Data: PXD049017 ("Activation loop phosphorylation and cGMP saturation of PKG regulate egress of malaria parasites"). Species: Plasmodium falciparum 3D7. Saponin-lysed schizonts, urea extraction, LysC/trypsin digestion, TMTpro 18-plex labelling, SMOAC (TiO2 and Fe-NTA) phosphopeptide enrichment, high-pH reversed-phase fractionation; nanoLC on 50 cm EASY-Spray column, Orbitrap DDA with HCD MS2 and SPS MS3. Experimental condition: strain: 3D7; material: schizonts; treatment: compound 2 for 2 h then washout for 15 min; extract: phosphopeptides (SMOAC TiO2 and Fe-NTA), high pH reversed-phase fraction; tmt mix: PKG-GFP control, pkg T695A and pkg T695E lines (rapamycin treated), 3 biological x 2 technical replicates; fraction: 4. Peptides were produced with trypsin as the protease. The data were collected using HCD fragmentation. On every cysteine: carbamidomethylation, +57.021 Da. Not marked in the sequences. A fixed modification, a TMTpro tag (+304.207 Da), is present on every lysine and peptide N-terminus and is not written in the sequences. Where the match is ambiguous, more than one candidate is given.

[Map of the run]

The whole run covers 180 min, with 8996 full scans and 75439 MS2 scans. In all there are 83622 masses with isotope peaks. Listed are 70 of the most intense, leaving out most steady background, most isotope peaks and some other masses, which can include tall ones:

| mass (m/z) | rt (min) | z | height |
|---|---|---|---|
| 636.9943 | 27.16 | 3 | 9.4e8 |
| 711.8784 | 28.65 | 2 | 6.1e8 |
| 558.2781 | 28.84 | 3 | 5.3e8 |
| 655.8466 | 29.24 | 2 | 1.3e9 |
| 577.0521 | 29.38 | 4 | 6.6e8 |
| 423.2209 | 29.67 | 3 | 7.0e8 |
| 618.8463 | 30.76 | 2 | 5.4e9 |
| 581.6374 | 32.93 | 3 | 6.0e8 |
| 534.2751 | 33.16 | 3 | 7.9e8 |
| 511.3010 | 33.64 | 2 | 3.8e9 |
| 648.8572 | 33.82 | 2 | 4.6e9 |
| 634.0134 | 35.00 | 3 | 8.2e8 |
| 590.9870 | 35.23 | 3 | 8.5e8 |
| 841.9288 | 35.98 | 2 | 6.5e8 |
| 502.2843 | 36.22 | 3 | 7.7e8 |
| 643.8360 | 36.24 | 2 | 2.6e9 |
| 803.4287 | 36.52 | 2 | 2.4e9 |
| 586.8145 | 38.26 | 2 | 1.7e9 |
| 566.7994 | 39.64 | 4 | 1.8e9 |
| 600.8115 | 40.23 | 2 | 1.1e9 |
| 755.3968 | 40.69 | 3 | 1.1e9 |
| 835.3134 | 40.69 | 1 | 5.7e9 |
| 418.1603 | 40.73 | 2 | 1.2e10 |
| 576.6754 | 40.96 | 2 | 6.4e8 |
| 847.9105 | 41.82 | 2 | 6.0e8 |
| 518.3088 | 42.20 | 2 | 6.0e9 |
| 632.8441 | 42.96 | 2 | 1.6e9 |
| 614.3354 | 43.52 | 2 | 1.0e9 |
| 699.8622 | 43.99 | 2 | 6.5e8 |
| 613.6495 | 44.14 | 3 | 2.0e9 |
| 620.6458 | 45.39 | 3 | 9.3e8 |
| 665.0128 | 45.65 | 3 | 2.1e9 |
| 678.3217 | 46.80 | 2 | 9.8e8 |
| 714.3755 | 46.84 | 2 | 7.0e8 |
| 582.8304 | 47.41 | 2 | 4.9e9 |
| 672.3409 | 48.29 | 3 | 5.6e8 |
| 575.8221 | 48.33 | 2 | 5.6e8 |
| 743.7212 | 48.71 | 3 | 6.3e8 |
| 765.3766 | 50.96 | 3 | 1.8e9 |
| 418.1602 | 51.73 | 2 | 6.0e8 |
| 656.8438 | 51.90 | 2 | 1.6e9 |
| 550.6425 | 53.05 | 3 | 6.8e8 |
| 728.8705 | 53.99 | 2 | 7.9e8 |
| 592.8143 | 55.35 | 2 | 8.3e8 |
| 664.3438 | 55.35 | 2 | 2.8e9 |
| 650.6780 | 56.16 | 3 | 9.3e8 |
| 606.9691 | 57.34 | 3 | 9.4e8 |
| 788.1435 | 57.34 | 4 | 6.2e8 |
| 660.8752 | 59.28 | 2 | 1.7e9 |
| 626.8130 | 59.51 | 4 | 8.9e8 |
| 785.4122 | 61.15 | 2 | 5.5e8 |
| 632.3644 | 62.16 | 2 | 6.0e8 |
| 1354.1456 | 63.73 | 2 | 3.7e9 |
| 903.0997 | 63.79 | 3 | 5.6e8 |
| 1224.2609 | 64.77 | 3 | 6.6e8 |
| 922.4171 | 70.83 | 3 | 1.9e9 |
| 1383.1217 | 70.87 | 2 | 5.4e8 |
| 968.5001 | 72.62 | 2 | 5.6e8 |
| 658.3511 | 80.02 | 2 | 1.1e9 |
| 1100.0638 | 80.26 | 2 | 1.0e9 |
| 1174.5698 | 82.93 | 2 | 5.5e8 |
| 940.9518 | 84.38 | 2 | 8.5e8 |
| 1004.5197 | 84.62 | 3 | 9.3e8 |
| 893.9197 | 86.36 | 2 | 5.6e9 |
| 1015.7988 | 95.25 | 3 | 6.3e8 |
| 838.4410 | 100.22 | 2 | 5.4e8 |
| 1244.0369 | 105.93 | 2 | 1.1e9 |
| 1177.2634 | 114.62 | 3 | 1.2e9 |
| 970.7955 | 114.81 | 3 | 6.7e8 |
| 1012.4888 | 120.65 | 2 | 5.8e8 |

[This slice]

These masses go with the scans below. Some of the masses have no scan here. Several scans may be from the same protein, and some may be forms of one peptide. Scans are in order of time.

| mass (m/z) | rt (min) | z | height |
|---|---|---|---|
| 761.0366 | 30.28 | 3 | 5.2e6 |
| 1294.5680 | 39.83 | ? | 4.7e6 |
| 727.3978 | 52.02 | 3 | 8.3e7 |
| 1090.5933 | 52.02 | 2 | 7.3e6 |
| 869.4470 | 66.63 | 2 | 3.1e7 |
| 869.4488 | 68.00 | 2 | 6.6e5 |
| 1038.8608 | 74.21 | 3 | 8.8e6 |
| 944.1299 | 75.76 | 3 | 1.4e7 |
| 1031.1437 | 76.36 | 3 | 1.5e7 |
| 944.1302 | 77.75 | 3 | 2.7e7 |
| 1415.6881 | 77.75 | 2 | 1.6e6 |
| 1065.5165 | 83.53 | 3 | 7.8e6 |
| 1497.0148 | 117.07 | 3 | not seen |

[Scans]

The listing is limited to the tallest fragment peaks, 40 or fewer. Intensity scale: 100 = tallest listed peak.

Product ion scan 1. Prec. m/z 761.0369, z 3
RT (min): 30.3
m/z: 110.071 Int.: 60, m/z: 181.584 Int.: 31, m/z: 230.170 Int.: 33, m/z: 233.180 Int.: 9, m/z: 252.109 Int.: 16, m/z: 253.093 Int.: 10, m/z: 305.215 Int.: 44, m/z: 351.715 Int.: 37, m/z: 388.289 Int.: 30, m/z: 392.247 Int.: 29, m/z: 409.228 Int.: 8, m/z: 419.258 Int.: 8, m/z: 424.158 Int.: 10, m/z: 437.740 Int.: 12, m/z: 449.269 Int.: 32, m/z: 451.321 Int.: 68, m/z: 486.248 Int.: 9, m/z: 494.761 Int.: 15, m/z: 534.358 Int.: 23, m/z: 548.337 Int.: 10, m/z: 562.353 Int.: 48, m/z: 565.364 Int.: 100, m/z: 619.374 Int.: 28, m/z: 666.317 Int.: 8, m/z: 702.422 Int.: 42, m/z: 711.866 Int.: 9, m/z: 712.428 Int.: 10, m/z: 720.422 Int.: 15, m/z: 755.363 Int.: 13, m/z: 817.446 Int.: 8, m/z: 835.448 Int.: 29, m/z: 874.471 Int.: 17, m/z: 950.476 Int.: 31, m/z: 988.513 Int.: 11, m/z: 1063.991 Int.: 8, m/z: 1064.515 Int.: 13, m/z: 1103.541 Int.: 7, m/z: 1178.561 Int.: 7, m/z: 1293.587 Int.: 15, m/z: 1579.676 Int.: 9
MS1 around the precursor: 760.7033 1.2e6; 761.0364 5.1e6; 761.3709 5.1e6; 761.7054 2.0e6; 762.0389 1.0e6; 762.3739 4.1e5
Top hit: SGLGTDDNNDNGDHNK (prob. 0.99)
From: Protein transport protein SEC31 (PF3D7_0214100, O96221)
Peak labels: immonium H (110.071), int. HN (252.109), int. DH (253.093), tag ion (305.215), y3++ (351.715), b1 (392.247), y4++ (409.228), int. NGDH (424.158), y5++ (437.740), b2 (449.269), y1 (451.321), y6-NH3++ (486.248), y6++ (494.761), a3 (534.358), y2-NH3 (548.337), b3 (562.353), y2 (565.364), b4 (619.374), y9++ (666.317), y3 (702.422), b5 (720.422), p-NH3+++ (755.363), y4 (817.446), b6 (835.448), y5 (874.471), b7 (950.476), y6 (988.513), b8 (1064.515), y7 (1103.541), b9 (1178.561), b10 (1293.587), b13 (1579.676)

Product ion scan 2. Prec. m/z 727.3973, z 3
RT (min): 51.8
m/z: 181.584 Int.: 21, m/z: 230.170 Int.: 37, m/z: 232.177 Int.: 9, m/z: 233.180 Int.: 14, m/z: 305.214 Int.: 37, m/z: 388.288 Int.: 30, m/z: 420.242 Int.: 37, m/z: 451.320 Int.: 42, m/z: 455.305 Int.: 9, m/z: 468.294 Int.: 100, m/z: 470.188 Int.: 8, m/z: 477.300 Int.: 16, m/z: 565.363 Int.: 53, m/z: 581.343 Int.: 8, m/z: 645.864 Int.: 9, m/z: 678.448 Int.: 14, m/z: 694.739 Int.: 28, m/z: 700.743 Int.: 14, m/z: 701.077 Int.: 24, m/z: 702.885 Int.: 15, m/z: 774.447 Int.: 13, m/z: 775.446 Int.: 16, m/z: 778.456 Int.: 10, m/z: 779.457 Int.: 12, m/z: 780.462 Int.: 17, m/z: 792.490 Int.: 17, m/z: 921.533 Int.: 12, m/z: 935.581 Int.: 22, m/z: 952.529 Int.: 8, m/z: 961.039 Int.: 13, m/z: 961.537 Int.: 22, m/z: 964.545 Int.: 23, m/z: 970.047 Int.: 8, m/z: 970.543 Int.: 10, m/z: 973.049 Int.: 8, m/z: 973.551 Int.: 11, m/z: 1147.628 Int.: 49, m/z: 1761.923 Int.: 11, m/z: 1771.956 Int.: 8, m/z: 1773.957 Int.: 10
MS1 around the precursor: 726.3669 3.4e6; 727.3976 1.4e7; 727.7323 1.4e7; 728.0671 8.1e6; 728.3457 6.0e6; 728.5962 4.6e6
Top hit: DKT[+79.9663]PEENINK (prob. 0.99)
From: Prefoldin subunit 5, putative (PF3D7_1128100, Q8II82)
Peak labels: tag ion (305.214), b1 (420.242), y1 (451.320), b3-H3PO4++ (468.294), int. PEEN (470.188), y2 (565.363), b5-H3PO4++ (581.343), b6-H3PO4++ (645.864), y3 (678.448), p-H3PO4+++ (694.739), b7-H3PO4++ (702.885), y4 (792.490), y5 (921.533), b3-H3PO4 (935.581), y7 (1147.628)

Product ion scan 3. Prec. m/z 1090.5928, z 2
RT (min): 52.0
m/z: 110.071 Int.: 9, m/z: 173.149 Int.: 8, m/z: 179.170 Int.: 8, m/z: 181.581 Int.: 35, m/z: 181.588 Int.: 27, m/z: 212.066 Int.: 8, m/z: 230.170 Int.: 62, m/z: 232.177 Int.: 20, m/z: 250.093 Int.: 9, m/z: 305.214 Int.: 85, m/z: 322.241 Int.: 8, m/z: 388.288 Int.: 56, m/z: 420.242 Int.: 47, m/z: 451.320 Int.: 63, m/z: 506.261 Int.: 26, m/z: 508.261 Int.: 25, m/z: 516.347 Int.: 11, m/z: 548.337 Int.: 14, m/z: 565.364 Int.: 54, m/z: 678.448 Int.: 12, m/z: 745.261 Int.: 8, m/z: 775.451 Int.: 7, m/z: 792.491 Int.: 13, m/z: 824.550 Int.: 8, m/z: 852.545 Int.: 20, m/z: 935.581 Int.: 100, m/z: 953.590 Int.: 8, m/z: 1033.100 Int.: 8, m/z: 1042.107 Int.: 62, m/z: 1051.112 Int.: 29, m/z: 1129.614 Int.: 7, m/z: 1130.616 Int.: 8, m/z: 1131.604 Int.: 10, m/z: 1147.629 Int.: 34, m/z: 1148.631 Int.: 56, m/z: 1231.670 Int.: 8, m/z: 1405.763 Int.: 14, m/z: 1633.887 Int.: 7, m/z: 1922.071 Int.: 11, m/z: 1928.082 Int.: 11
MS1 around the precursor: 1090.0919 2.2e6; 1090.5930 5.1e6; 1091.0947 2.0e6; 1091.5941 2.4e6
Same neutral mass as scan 2, in a different charge state and at about the same time. Shared peaks include that scan's b1, y1, y2, y3, y4 and y7.
Top hit: DKT[+79.9663]PEENINK (prob. 0.99)
From: Prefoldin subunit 5, putative (PF3D7_1128100, Q8II82)
Peak labels: tag ion (305.214), b1 (420.242), y1 (451.320), y2-NH3 (548.337), y2 (565.364), y3 (678.448), y4 (792.491), a2 (824.550), b2 (852.545), b3-H3PO4 (935.581), y7-H2O (1129.614), b4 (1130.616), y7 (1147.629)

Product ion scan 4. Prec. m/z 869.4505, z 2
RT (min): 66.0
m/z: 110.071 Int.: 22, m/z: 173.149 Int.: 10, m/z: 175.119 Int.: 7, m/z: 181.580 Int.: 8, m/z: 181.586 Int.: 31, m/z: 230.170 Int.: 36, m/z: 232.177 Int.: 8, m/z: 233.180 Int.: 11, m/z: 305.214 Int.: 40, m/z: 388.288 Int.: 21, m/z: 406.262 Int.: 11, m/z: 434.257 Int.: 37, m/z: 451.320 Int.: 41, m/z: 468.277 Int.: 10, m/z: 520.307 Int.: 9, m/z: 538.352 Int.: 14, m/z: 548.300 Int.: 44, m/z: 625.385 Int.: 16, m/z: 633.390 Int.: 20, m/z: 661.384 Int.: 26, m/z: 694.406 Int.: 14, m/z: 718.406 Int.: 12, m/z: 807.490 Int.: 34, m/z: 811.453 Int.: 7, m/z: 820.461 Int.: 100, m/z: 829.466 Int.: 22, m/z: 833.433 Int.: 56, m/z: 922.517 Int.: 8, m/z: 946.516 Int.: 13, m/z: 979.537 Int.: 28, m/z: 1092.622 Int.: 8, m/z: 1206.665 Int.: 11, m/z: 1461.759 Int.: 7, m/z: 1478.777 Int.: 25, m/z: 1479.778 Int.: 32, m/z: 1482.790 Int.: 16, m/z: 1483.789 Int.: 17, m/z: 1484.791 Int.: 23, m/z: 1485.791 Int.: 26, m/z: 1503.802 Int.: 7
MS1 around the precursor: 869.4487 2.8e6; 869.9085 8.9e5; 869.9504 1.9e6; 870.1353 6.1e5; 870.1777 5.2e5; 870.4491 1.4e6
Top hit: ENIGDIS[+79.9663]SSK (prob. 0.95)
From: Prefoldin subunit 5, putative (PF3D7_1128100, Q8II82)
Peak labels: tag ion (305.214), a1 (406.262), b1 (434.257), y1 (451.320), a2 (520.307), y2 (538.352), b2 (548.300), y3 (625.385), a3 (633.390), b3 (661.384), y4-H3PO4 (694.406), b4 (718.406), y5-H3PO4 (807.490), p-H3PO4++ (820.461), b5 (833.433), y6-H3PO4 (922.517), b6 (946.516), y7-H3PO4 (979.537), y8-H3PO4 (1092.622), y9-H3PO4 (1206.665)

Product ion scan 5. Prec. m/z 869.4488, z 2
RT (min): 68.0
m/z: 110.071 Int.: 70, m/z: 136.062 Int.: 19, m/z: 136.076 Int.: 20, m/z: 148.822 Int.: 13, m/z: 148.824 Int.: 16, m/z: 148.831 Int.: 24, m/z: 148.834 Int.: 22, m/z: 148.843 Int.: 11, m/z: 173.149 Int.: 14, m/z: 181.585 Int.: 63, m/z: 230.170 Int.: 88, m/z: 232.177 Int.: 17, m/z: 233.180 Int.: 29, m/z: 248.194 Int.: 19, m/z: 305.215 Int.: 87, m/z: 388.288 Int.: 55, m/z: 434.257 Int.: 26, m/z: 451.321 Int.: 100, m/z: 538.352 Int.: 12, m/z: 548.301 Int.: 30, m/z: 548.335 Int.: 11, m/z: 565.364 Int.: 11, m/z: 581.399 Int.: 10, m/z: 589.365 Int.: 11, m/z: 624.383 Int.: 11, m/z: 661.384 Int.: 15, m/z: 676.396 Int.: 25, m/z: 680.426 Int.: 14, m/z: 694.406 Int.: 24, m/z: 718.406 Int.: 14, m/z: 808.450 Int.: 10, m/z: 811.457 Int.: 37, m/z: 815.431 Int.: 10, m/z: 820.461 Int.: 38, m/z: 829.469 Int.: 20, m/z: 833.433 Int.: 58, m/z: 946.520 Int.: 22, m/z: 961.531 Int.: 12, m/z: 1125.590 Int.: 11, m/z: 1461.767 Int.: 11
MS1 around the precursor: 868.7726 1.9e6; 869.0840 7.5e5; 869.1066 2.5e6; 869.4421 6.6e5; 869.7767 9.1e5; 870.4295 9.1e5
Same precursor as scan 4, but 2 min later. Shared peaks include that scan's b1, b2, b3, b4, b5, b6, y1 and y2.
Top hit: ENIGDIS[+79.9663]SSK (prob. 0.50); ENIGDISS[+79.9663]SK (prob. 0.45)
Positional isomers that this scan does not fully resolve.
From: Prefoldin subunit 5, putative (PF3D7_1128100, Q8II82)
Peak labels for the first candidate: tag ion (305.215), b1 (434.257), y1 (451.321), y2 (538.352), b2 (548.301), b3 (661.384), y4-H3PO4 (694.406), b4 (718.406), p-H3PO4++ (820.461), b5 (833.433), b6 (946.520)

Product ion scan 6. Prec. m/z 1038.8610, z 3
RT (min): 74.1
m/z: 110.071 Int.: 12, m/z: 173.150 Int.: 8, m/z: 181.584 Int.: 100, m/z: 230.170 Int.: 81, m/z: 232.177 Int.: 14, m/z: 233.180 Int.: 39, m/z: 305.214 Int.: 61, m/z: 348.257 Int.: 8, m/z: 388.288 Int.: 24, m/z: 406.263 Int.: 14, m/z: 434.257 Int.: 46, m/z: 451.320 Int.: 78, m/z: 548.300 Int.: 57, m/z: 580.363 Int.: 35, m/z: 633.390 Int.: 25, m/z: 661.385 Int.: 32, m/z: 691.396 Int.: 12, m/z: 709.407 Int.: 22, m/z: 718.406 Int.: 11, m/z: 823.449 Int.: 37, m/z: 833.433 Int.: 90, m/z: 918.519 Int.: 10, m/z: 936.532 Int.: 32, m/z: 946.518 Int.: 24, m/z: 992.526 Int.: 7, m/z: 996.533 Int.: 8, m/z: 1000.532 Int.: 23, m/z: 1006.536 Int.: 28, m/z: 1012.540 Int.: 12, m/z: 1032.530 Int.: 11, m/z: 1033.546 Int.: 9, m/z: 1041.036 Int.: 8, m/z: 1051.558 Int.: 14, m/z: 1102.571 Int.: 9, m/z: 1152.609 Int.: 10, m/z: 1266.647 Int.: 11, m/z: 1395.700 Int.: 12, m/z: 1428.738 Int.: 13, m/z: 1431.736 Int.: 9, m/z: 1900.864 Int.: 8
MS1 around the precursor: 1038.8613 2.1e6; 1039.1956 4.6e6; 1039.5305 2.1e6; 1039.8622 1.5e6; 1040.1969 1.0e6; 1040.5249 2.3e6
Against scan 4, the neutral mass is about 1376.67 Da heavier. Shared peaks include that scan's b1, b2, b3, b4, b5, b6 and y1.
Top hit: ENIGDISS[+79.9663]SKENTDINEEK (prob. 0.60); ENIGDISSS[+79.9663]KENTDINEEK (prob. 0.35)
Positional isomers that this scan does not fully resolve.
From: Prefoldin subunit 5, putative (PF3D7_1128100, Q8II82)
Peak labels for the first candidate: tag ion (305.214), a1 (406.263), b1 (434.257), y1 (451.320), b2 (548.300), y2 (580.363), a3 (633.390), b3 (661.385), y3-H2O (691.396), y3 (709.407), b4 (718.406), y4 (823.449), b5 (833.433), y5-H2O (918.519), y5 (936.532), b6 (946.518), y12-H3PO4++ (992.526), b7 (1033.546), b14-H3PO4++ (1041.036), y6 (1051.558), b8-H3PO4 (1102.571), y7 (1152.609), y8 (1266.647), y9 (1395.700)

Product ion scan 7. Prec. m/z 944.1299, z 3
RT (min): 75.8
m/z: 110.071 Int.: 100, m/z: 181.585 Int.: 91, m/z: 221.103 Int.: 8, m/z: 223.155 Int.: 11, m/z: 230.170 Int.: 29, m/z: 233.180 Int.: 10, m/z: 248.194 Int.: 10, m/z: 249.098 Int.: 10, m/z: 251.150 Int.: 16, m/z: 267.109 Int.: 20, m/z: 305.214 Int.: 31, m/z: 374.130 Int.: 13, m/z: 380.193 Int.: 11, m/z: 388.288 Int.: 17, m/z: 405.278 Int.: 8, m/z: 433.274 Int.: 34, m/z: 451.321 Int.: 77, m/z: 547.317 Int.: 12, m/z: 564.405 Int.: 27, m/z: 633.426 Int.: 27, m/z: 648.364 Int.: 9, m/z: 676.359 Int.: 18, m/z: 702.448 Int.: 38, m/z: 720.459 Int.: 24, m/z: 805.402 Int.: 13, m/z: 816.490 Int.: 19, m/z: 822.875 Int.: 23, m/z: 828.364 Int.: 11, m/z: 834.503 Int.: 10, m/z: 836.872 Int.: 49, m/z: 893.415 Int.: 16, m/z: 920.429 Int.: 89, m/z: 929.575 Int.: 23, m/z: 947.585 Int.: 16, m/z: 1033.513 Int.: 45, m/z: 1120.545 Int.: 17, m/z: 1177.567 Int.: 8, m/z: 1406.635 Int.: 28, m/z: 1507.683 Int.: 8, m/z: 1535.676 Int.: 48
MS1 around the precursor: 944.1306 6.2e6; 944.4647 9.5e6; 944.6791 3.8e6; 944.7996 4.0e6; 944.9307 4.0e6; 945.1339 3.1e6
Top hit: QNEEDISGNDEHLLNSS[+79.9663]IK (prob. 0.85); QNEEDISGNDEHLLNS[+79.9663]SIK (prob. 0.10)
Positional isomers that this scan does not fully resolve.
From: Protein transport protein SEC31 (PF3D7_0214100, O96221)
Peak labels for the first candidate: immonium H (110.071), int. HL-CO (223.155), int. EH-H2O (249.098), int. HL (251.150), int. EH (267.109), tag ion (305.214), int. SGND (374.130), int. EHL (380.193), a1 (405.278), b1 (433.274), y1 (451.321), b2 (547.317), y2 (564.405), y3-H3PO4 (633.426), b3 (676.359), y4-H3PO4 (720.459), b4 (805.402), b12-NH3++ (828.364), y5-H3PO4 (834.503), b12++ (836.872), b13++ (893.415), b5 (920.429), y6-H3PO4 (947.585), b6 (1033.513), b7 (1120.545), b8 (1177.567), b10 (1406.635), a11 (1507.683), b11 (1535.676)

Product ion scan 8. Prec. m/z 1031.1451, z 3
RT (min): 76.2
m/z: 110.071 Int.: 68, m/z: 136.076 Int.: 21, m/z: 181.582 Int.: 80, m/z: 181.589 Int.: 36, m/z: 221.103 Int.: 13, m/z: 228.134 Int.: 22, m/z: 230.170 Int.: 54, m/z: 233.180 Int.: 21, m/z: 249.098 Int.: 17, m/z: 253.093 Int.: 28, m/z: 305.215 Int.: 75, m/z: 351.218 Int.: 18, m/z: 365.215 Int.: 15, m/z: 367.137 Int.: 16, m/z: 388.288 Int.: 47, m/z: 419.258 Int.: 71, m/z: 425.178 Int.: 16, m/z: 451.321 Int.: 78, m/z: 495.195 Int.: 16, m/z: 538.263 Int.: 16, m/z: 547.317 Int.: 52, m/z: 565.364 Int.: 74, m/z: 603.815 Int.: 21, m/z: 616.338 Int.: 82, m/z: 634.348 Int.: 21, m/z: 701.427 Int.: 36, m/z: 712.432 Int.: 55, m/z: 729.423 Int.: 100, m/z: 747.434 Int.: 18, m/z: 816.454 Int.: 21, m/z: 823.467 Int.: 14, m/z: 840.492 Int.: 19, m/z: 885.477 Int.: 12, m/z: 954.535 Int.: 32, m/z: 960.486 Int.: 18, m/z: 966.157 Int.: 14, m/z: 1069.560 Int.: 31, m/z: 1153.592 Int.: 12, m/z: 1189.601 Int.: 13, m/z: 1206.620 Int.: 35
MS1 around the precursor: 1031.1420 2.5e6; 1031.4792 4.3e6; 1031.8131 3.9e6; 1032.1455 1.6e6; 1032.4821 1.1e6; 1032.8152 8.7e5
Top hit: NQSIS[+79.9663]S[+79.9663]TANLNYQHDNQFNK (prob. 0.45); NQSIS[+79.9663]ST[+79.9663]ANLNYQHDNQFNK (prob. 0.20); NQSIS[+79.9663]STANLNY[+79.9663]QHDNQFNK (prob. 0.15); NQSISS[+79.9663]T[+79.9663]ANLNYQHDNQFNK (prob. 0.10)
Positional isomers that this scan does not fully resolve.
From: Protein transport protein SEC31 (PF3D7_0214100, O96221)
Peak labels for the first candidate: immonium H (110.071), immonium Y (136.076), int. NL (228.134), int. HD (253.093), tag ion (305.215), int. HDN (367.137), b1 (419.258), y1 (451.321), int. QHDN (495.195), b2 (547.317), y2 (565.364), y7++ (603.815), b3-H2O (616.338), b3 (634.348), y3 (712.432), b4-H2O (729.423), b4 (747.434), b5-H3PO4 (816.454), y4-NH3 (823.467), y4 (840.492), y5 (954.535), y6 (1069.560), y7-NH3 (1189.601), y7 (1206.620)

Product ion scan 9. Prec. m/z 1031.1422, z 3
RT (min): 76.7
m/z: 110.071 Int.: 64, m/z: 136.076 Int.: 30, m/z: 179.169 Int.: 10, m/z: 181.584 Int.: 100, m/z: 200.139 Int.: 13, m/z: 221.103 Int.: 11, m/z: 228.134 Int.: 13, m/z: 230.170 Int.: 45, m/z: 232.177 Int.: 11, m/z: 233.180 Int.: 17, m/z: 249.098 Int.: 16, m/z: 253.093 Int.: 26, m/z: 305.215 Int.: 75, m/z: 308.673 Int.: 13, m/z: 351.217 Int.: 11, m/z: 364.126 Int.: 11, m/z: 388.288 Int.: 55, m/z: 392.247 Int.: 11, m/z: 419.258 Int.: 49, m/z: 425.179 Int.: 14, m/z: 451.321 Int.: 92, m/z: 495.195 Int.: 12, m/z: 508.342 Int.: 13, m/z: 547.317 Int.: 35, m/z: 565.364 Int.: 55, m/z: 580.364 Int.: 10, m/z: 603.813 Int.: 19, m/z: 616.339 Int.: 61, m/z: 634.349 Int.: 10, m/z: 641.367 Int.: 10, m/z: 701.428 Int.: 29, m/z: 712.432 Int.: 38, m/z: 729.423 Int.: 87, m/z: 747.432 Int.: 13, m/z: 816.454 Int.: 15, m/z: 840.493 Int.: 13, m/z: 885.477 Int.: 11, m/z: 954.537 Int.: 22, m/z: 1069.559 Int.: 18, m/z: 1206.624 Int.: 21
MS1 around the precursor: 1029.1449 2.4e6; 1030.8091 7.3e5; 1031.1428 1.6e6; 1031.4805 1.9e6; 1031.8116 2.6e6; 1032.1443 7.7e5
Top hit: NQSIS[+79.9663]S[+79.9663]TANLNYQHDNQFNK (prob. 0.50); NQSIS[+79.9663]ST[+79.9663]ANLNYQHDNQFNK (prob. 0.20); NQSISS[+79.9663]T[+79.9663]ANLNYQHDNQFNK (prob. 0.10); NQSIS[+79.9663]STANLNY[+79.9663]QHDNQFNK (prob. 0.10)
Positional isomers that this scan does not fully resolve.
From: Protein transport protein SEC31 (PF3D7_0214100, O96221)
Peak labels for the first candidate: immonium H (110.071), immonium Y (136.076), int. NL-CO (200.139), int. NL (228.134), int. HD (253.093), tag ion (305.215), b1 (419.258), y1 (451.321), int. QHDN (495.195), b2 (547.317), y2 (565.364), y7++ (603.813), b3-H2O (616.339), b3 (634.349), y3 (712.432), b4-H2O (729.423), b4 (747.432), b5-H3PO4 (816.454), y4 (840.493), y5 (954.537), y6 (1069.559), y7 (1206.624)

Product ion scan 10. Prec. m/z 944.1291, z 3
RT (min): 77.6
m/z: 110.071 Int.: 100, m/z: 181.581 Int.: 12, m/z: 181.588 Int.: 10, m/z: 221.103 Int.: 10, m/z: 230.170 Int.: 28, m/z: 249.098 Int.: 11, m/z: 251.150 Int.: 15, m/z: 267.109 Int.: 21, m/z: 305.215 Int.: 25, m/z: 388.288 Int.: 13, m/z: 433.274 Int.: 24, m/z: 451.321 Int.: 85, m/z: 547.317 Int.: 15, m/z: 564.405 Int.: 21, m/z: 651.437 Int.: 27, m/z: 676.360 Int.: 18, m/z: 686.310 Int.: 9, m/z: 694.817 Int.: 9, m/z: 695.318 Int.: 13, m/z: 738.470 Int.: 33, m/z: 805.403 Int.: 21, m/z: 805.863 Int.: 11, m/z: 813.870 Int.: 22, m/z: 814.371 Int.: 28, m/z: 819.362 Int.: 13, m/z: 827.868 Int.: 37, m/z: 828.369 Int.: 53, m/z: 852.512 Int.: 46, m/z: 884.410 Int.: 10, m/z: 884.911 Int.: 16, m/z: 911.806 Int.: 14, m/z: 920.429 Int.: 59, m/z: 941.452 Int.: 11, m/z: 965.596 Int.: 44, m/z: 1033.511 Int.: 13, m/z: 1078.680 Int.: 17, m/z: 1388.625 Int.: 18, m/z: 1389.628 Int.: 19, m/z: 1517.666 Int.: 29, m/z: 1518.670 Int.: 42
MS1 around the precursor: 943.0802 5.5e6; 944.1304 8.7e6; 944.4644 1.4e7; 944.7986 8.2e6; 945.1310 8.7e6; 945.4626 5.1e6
Same precursor as scan 7, but 2 min later. A modification may sit on another residue here, which would move the fragments between the two sites. The peaks in common include that scan's b1, b2, b3, b4, b5, b6, y1 and y2.
Top hit: QNEEDIS[+79.9663]GNDEHLLNSSIK (prob. 0.99)
From: Protein transport protein SEC31 (PF3D7_0214100, O96221)
Peak labels: immonium H (110.071), int. EH-H2O (249.098), int. HL (251.150), int. EH (267.109), tag ion (305.215), b1 (433.274), y1 (451.321), b2 (547.317), y2 (564.405), y3 (651.437), b3 (676.360), y4 (738.470), b4 (805.403), b12-H3PO4++ (827.868), b12-H3PO4++ 13C (828.369), y5 (852.512), b13-H3PO4++ (884.410), b13-H3PO4++ 13C (884.911), b5 (920.429), y6 (965.596), b6 (1033.511), y7 (1078.680), b10-H3PO4 (1388.625), b10-H3PO4 13C (1389.628), b11-H3PO4 (1517.666), b11-H3PO4 13C (1518.670)

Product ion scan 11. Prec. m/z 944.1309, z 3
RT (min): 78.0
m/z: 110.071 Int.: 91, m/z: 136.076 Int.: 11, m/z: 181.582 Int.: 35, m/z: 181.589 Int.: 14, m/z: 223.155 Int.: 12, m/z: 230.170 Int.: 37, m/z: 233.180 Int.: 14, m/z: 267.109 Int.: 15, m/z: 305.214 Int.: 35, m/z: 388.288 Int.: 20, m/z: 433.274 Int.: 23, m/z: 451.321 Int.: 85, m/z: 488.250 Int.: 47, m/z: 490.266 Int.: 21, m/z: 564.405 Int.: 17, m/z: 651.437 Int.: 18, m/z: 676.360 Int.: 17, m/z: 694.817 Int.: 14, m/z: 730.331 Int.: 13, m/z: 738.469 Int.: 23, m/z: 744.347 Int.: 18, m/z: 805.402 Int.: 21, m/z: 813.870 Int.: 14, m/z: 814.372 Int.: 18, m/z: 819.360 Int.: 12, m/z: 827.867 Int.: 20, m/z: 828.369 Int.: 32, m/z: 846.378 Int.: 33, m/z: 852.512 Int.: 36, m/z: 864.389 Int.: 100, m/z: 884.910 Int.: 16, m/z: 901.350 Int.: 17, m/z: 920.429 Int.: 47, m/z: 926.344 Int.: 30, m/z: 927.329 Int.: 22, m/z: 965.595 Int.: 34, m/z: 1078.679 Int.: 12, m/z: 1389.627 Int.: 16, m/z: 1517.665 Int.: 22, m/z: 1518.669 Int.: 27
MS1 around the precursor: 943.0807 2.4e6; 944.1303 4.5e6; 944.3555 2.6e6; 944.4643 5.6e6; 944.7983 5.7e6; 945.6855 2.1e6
The same precursor as scan 7, but 2 min later. A modification may sit on another residue here, which would move the fragments between the two sites. The peaks in common include scan 7's b1, b3, b4, b5, y1 and y2.
Top hit: QNEEDIS[+79.9663]GNDEHLLNSSIK (prob. 0.99)
From: Protein transport protein SEC31 (PF3D7_0214100, O96221)
Peak labels: immonium H (110.071), int. EH (267.109), tag ion (305.214), b1 (433.274), y1 (451.321), y2 (564.405), y3 (651.437), b3 (676.360), y4 (738.469), b4 (805.402), b12-H3PO4++ (827.867), b12-H3PO4++ 13C (828.369), y5 (852.512), b5 (920.429), y6 (965.595), y7 (1078.679), b11-H3PO4 (1517.665), b11-H3PO4 13C (1518.669)

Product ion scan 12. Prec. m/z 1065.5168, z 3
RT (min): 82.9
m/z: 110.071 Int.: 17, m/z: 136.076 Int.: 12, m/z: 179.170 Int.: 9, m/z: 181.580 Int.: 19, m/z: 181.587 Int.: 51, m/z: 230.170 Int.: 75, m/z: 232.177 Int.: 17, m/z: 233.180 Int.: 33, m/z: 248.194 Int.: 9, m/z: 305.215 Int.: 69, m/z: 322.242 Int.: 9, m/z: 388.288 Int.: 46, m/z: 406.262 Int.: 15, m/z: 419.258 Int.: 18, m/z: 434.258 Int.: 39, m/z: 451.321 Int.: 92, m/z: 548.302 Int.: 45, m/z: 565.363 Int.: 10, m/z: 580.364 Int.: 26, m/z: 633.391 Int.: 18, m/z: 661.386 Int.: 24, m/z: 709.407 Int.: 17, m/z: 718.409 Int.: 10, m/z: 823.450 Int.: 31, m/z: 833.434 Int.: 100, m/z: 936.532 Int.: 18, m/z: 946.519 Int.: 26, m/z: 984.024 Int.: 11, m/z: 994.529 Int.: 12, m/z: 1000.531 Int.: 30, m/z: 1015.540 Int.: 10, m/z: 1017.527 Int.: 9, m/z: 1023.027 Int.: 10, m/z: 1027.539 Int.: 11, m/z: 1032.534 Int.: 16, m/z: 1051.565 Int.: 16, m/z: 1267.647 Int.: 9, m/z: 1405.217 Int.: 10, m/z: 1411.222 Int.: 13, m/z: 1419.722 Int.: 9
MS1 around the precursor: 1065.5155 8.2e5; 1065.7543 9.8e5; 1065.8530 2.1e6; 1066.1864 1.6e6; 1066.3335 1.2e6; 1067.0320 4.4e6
Top hit: ENIGDISS[+79.9663]S[+79.9663]KENTDINEEK (prob. 0.30); ENIGDIS[+79.9663]SS[+79.9663]KENTDINEEK (prob. 0.25); ENIGDIS[+79.9663]S[+79.9663]SKENTDINEEK (prob. 0.20); ENIGDISSS[+79.9663]KENT[+79.9663]DINEEK (prob. 0.10)
Positional isomers that this scan does not fully resolve.
From: Prefoldin subunit 5, putative (PF3D7_1128100, Q8II82)
Peak labels for the first candidate: tag ion (305.215), a1 (406.262), b1 (434.258), y1 (451.321), b2 (548.302), y2 (580.364), a3 (633.391), b3 (661.386), y3 (709.407), b4 (718.409), y4 (823.450), b5 (833.434), y5 (936.532), b6 (946.519), b7-H2O (1015.540), y6 (1051.565)

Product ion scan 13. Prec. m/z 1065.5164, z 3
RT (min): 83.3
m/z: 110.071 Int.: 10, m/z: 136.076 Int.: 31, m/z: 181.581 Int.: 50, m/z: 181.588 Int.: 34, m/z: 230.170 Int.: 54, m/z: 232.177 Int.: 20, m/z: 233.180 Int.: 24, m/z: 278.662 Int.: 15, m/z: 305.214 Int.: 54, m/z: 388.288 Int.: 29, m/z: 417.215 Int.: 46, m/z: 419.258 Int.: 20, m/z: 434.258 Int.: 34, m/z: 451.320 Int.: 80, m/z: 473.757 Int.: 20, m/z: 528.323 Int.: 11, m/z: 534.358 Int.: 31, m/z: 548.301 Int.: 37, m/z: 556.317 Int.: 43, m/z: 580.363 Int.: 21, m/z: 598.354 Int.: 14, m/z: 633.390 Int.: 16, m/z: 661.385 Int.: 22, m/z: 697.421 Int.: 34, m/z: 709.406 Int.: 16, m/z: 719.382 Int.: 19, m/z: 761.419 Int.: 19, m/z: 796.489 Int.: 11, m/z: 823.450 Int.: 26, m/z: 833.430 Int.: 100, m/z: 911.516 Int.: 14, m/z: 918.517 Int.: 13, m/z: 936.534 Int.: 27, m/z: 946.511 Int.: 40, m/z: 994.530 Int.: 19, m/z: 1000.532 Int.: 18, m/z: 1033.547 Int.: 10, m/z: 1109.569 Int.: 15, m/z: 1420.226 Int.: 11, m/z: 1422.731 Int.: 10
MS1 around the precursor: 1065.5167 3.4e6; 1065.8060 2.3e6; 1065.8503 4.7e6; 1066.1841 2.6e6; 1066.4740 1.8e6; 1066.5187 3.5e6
Top hit: ENIGDISS[+79.9663]S[+79.9663]KENTDINEEK (prob. 0.35); ENIGDISSS[+79.9663]KENT[+79.9663]DINEEK (prob. 0.30); ENIGDISS[+79.9663]SKENT[+79.9663]DINEEK (prob. 0.25)
Positional isomers that this scan does not fully resolve.
From: Prefoldin subunit 5, putative (PF3D7_1128100, Q8II82)
Peak labels for the first candidate: tag ion (305.214), b1 (434.258), y1 (451.320), b2 (548.301), y2 (580.363), a3 (633.390), b3 (661.385), y3 (709.406), y4 (823.450), b5 (833.430), y5-H2O (918.517), y5 (936.534), b6 (946.511), b7 (1033.547)

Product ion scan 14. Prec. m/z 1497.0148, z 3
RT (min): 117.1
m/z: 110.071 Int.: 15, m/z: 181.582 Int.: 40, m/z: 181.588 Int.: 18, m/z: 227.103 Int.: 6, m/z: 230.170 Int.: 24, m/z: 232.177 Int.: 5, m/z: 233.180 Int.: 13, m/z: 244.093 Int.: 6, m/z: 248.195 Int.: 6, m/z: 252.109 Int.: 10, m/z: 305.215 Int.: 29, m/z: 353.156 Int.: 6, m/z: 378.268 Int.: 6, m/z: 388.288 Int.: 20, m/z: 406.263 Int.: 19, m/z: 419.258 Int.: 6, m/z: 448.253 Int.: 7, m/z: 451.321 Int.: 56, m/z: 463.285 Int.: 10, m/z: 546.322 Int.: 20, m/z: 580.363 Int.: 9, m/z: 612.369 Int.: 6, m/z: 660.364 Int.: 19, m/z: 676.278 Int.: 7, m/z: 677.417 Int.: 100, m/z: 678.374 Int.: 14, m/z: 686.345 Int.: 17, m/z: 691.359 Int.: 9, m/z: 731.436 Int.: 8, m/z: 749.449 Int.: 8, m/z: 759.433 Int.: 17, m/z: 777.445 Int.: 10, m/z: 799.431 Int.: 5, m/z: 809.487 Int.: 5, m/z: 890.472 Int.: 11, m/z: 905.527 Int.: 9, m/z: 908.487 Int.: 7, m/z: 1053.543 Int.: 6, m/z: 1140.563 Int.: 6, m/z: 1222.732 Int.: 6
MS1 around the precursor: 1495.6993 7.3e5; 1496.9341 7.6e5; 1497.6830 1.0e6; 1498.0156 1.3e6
Top hit: TGTNVMYS[+79.9663]NGQNLLGDTNHNEENFNGNFDIDPEK via the M+2 peak (prob. 0.40); TGT[+79.9663]NVMYSNGQNLLGDTNHNEENFNGNFDIDPEK via the M+2 peak (prob. 0.15); TGTNVMY[+79.9663]SN[+0.9840]GQNLLGDTNHNEENFNGNFDIDPEK via the M+1 peak (prob. 0.10); TGTNVMY[+79.9663]SNGQNLLGDTNHNEENFN[+0.9840]GNFDIDPEK via the M+1 peak (prob. 0.05)
From: Protein transport protein SEC31 (PF3D7_0214100, O96221), if the peptide is right
Peak labels for the first candidate: immonium H (110.071), int. PE (227.103), int. NE (244.093), int. NH (252.109), tag ion (305.215), int. TNH (353.156), a1 (378.268), b1 (406.263), y1 (451.321), b2 (463.285), b3-H2O (546.322), y2 (580.363), b4-H2O (660.364), y3 (677.417), b4 (678.374), a5 (749.449), b5-H2O (759.433), b5 (777.445), b6-H2O (890.472), y5 (905.527), b6 (908.487), b7-H2O (1053.543), b8-H3PO4 (1140.563)

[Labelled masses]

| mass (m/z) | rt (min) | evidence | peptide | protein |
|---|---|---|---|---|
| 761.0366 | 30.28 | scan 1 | SGLGTDDNNDNGDHNK | Protein transport protein SEC31 (O96221) |
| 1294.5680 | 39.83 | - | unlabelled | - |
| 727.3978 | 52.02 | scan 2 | DKT[+79.9663]PEENINK | Prefoldin subunit 5, putative (Q8II82) |
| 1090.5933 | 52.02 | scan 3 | DKT[+79.9663]PEENINK | Prefoldin subunit 5, putative (Q8II82) |
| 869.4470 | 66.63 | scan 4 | ENIGDIS[+79.9663]SSK | Prefoldin subunit 5, putative (Q8II82) |
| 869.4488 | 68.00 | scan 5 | ENIGDIS[+79.9663]SSK (site uncertain) | Prefoldin subunit 5, putative (Q8II82) |
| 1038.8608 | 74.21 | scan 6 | ENIGDISS[+79.9663]SKENTDINEEK (site uncertain) | Prefoldin subunit 5, putative (Q8II82) |
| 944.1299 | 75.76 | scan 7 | QNEEDISGNDEHLLNSS[+79.9663]IK (site uncertain) | Protein transport protein SEC31 (O96221) |
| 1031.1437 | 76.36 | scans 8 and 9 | NQSIS[+79.9663]S[+79.9663]TANLNYQHDNQFNK (site uncertain) | Protein transport protein SEC31 (O96221) |
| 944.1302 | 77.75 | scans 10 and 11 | QNEEDIS[+79.9663]GNDEHLLNSSIK | Protein transport protein SEC31 (O96221) |
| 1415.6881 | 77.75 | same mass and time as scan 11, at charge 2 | QNEEDIS[+79.9663]GNDEHLLNSSIK | Protein transport protein SEC31 (O96221) |
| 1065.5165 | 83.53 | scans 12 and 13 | ENIGDISS[+79.9663]S[+79.9663]KENTDINEEK (site uncertain) | Prefoldin subunit 5, putative (Q8II82) |
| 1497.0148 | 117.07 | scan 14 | TGTNVMYS[+79.9663]NGQNLLGDTNHNEENFNGNFDIDPEK via the M+2 peak (only a guess) | Protein transport protein SEC31 (O96221), if the peptide is right |

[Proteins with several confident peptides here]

- Scans 1, 7, 8, 9, 10 and 11: 3 peptides of Protein transport protein SEC31 (PF3D7_0214100, O96221). These scans cover residues 657-675, 686-701 and 1241-1260 of its 1471 residues. Scan 14 may belong here too.
- Scans 2, 3, 4, 5, 6, 12 and 13: 3 peptides of Prefoldin subunit 5, putative (PF3D7_1128100, Q8II82). These scans cover residues 97-106 and 115-133 of its 248 residues.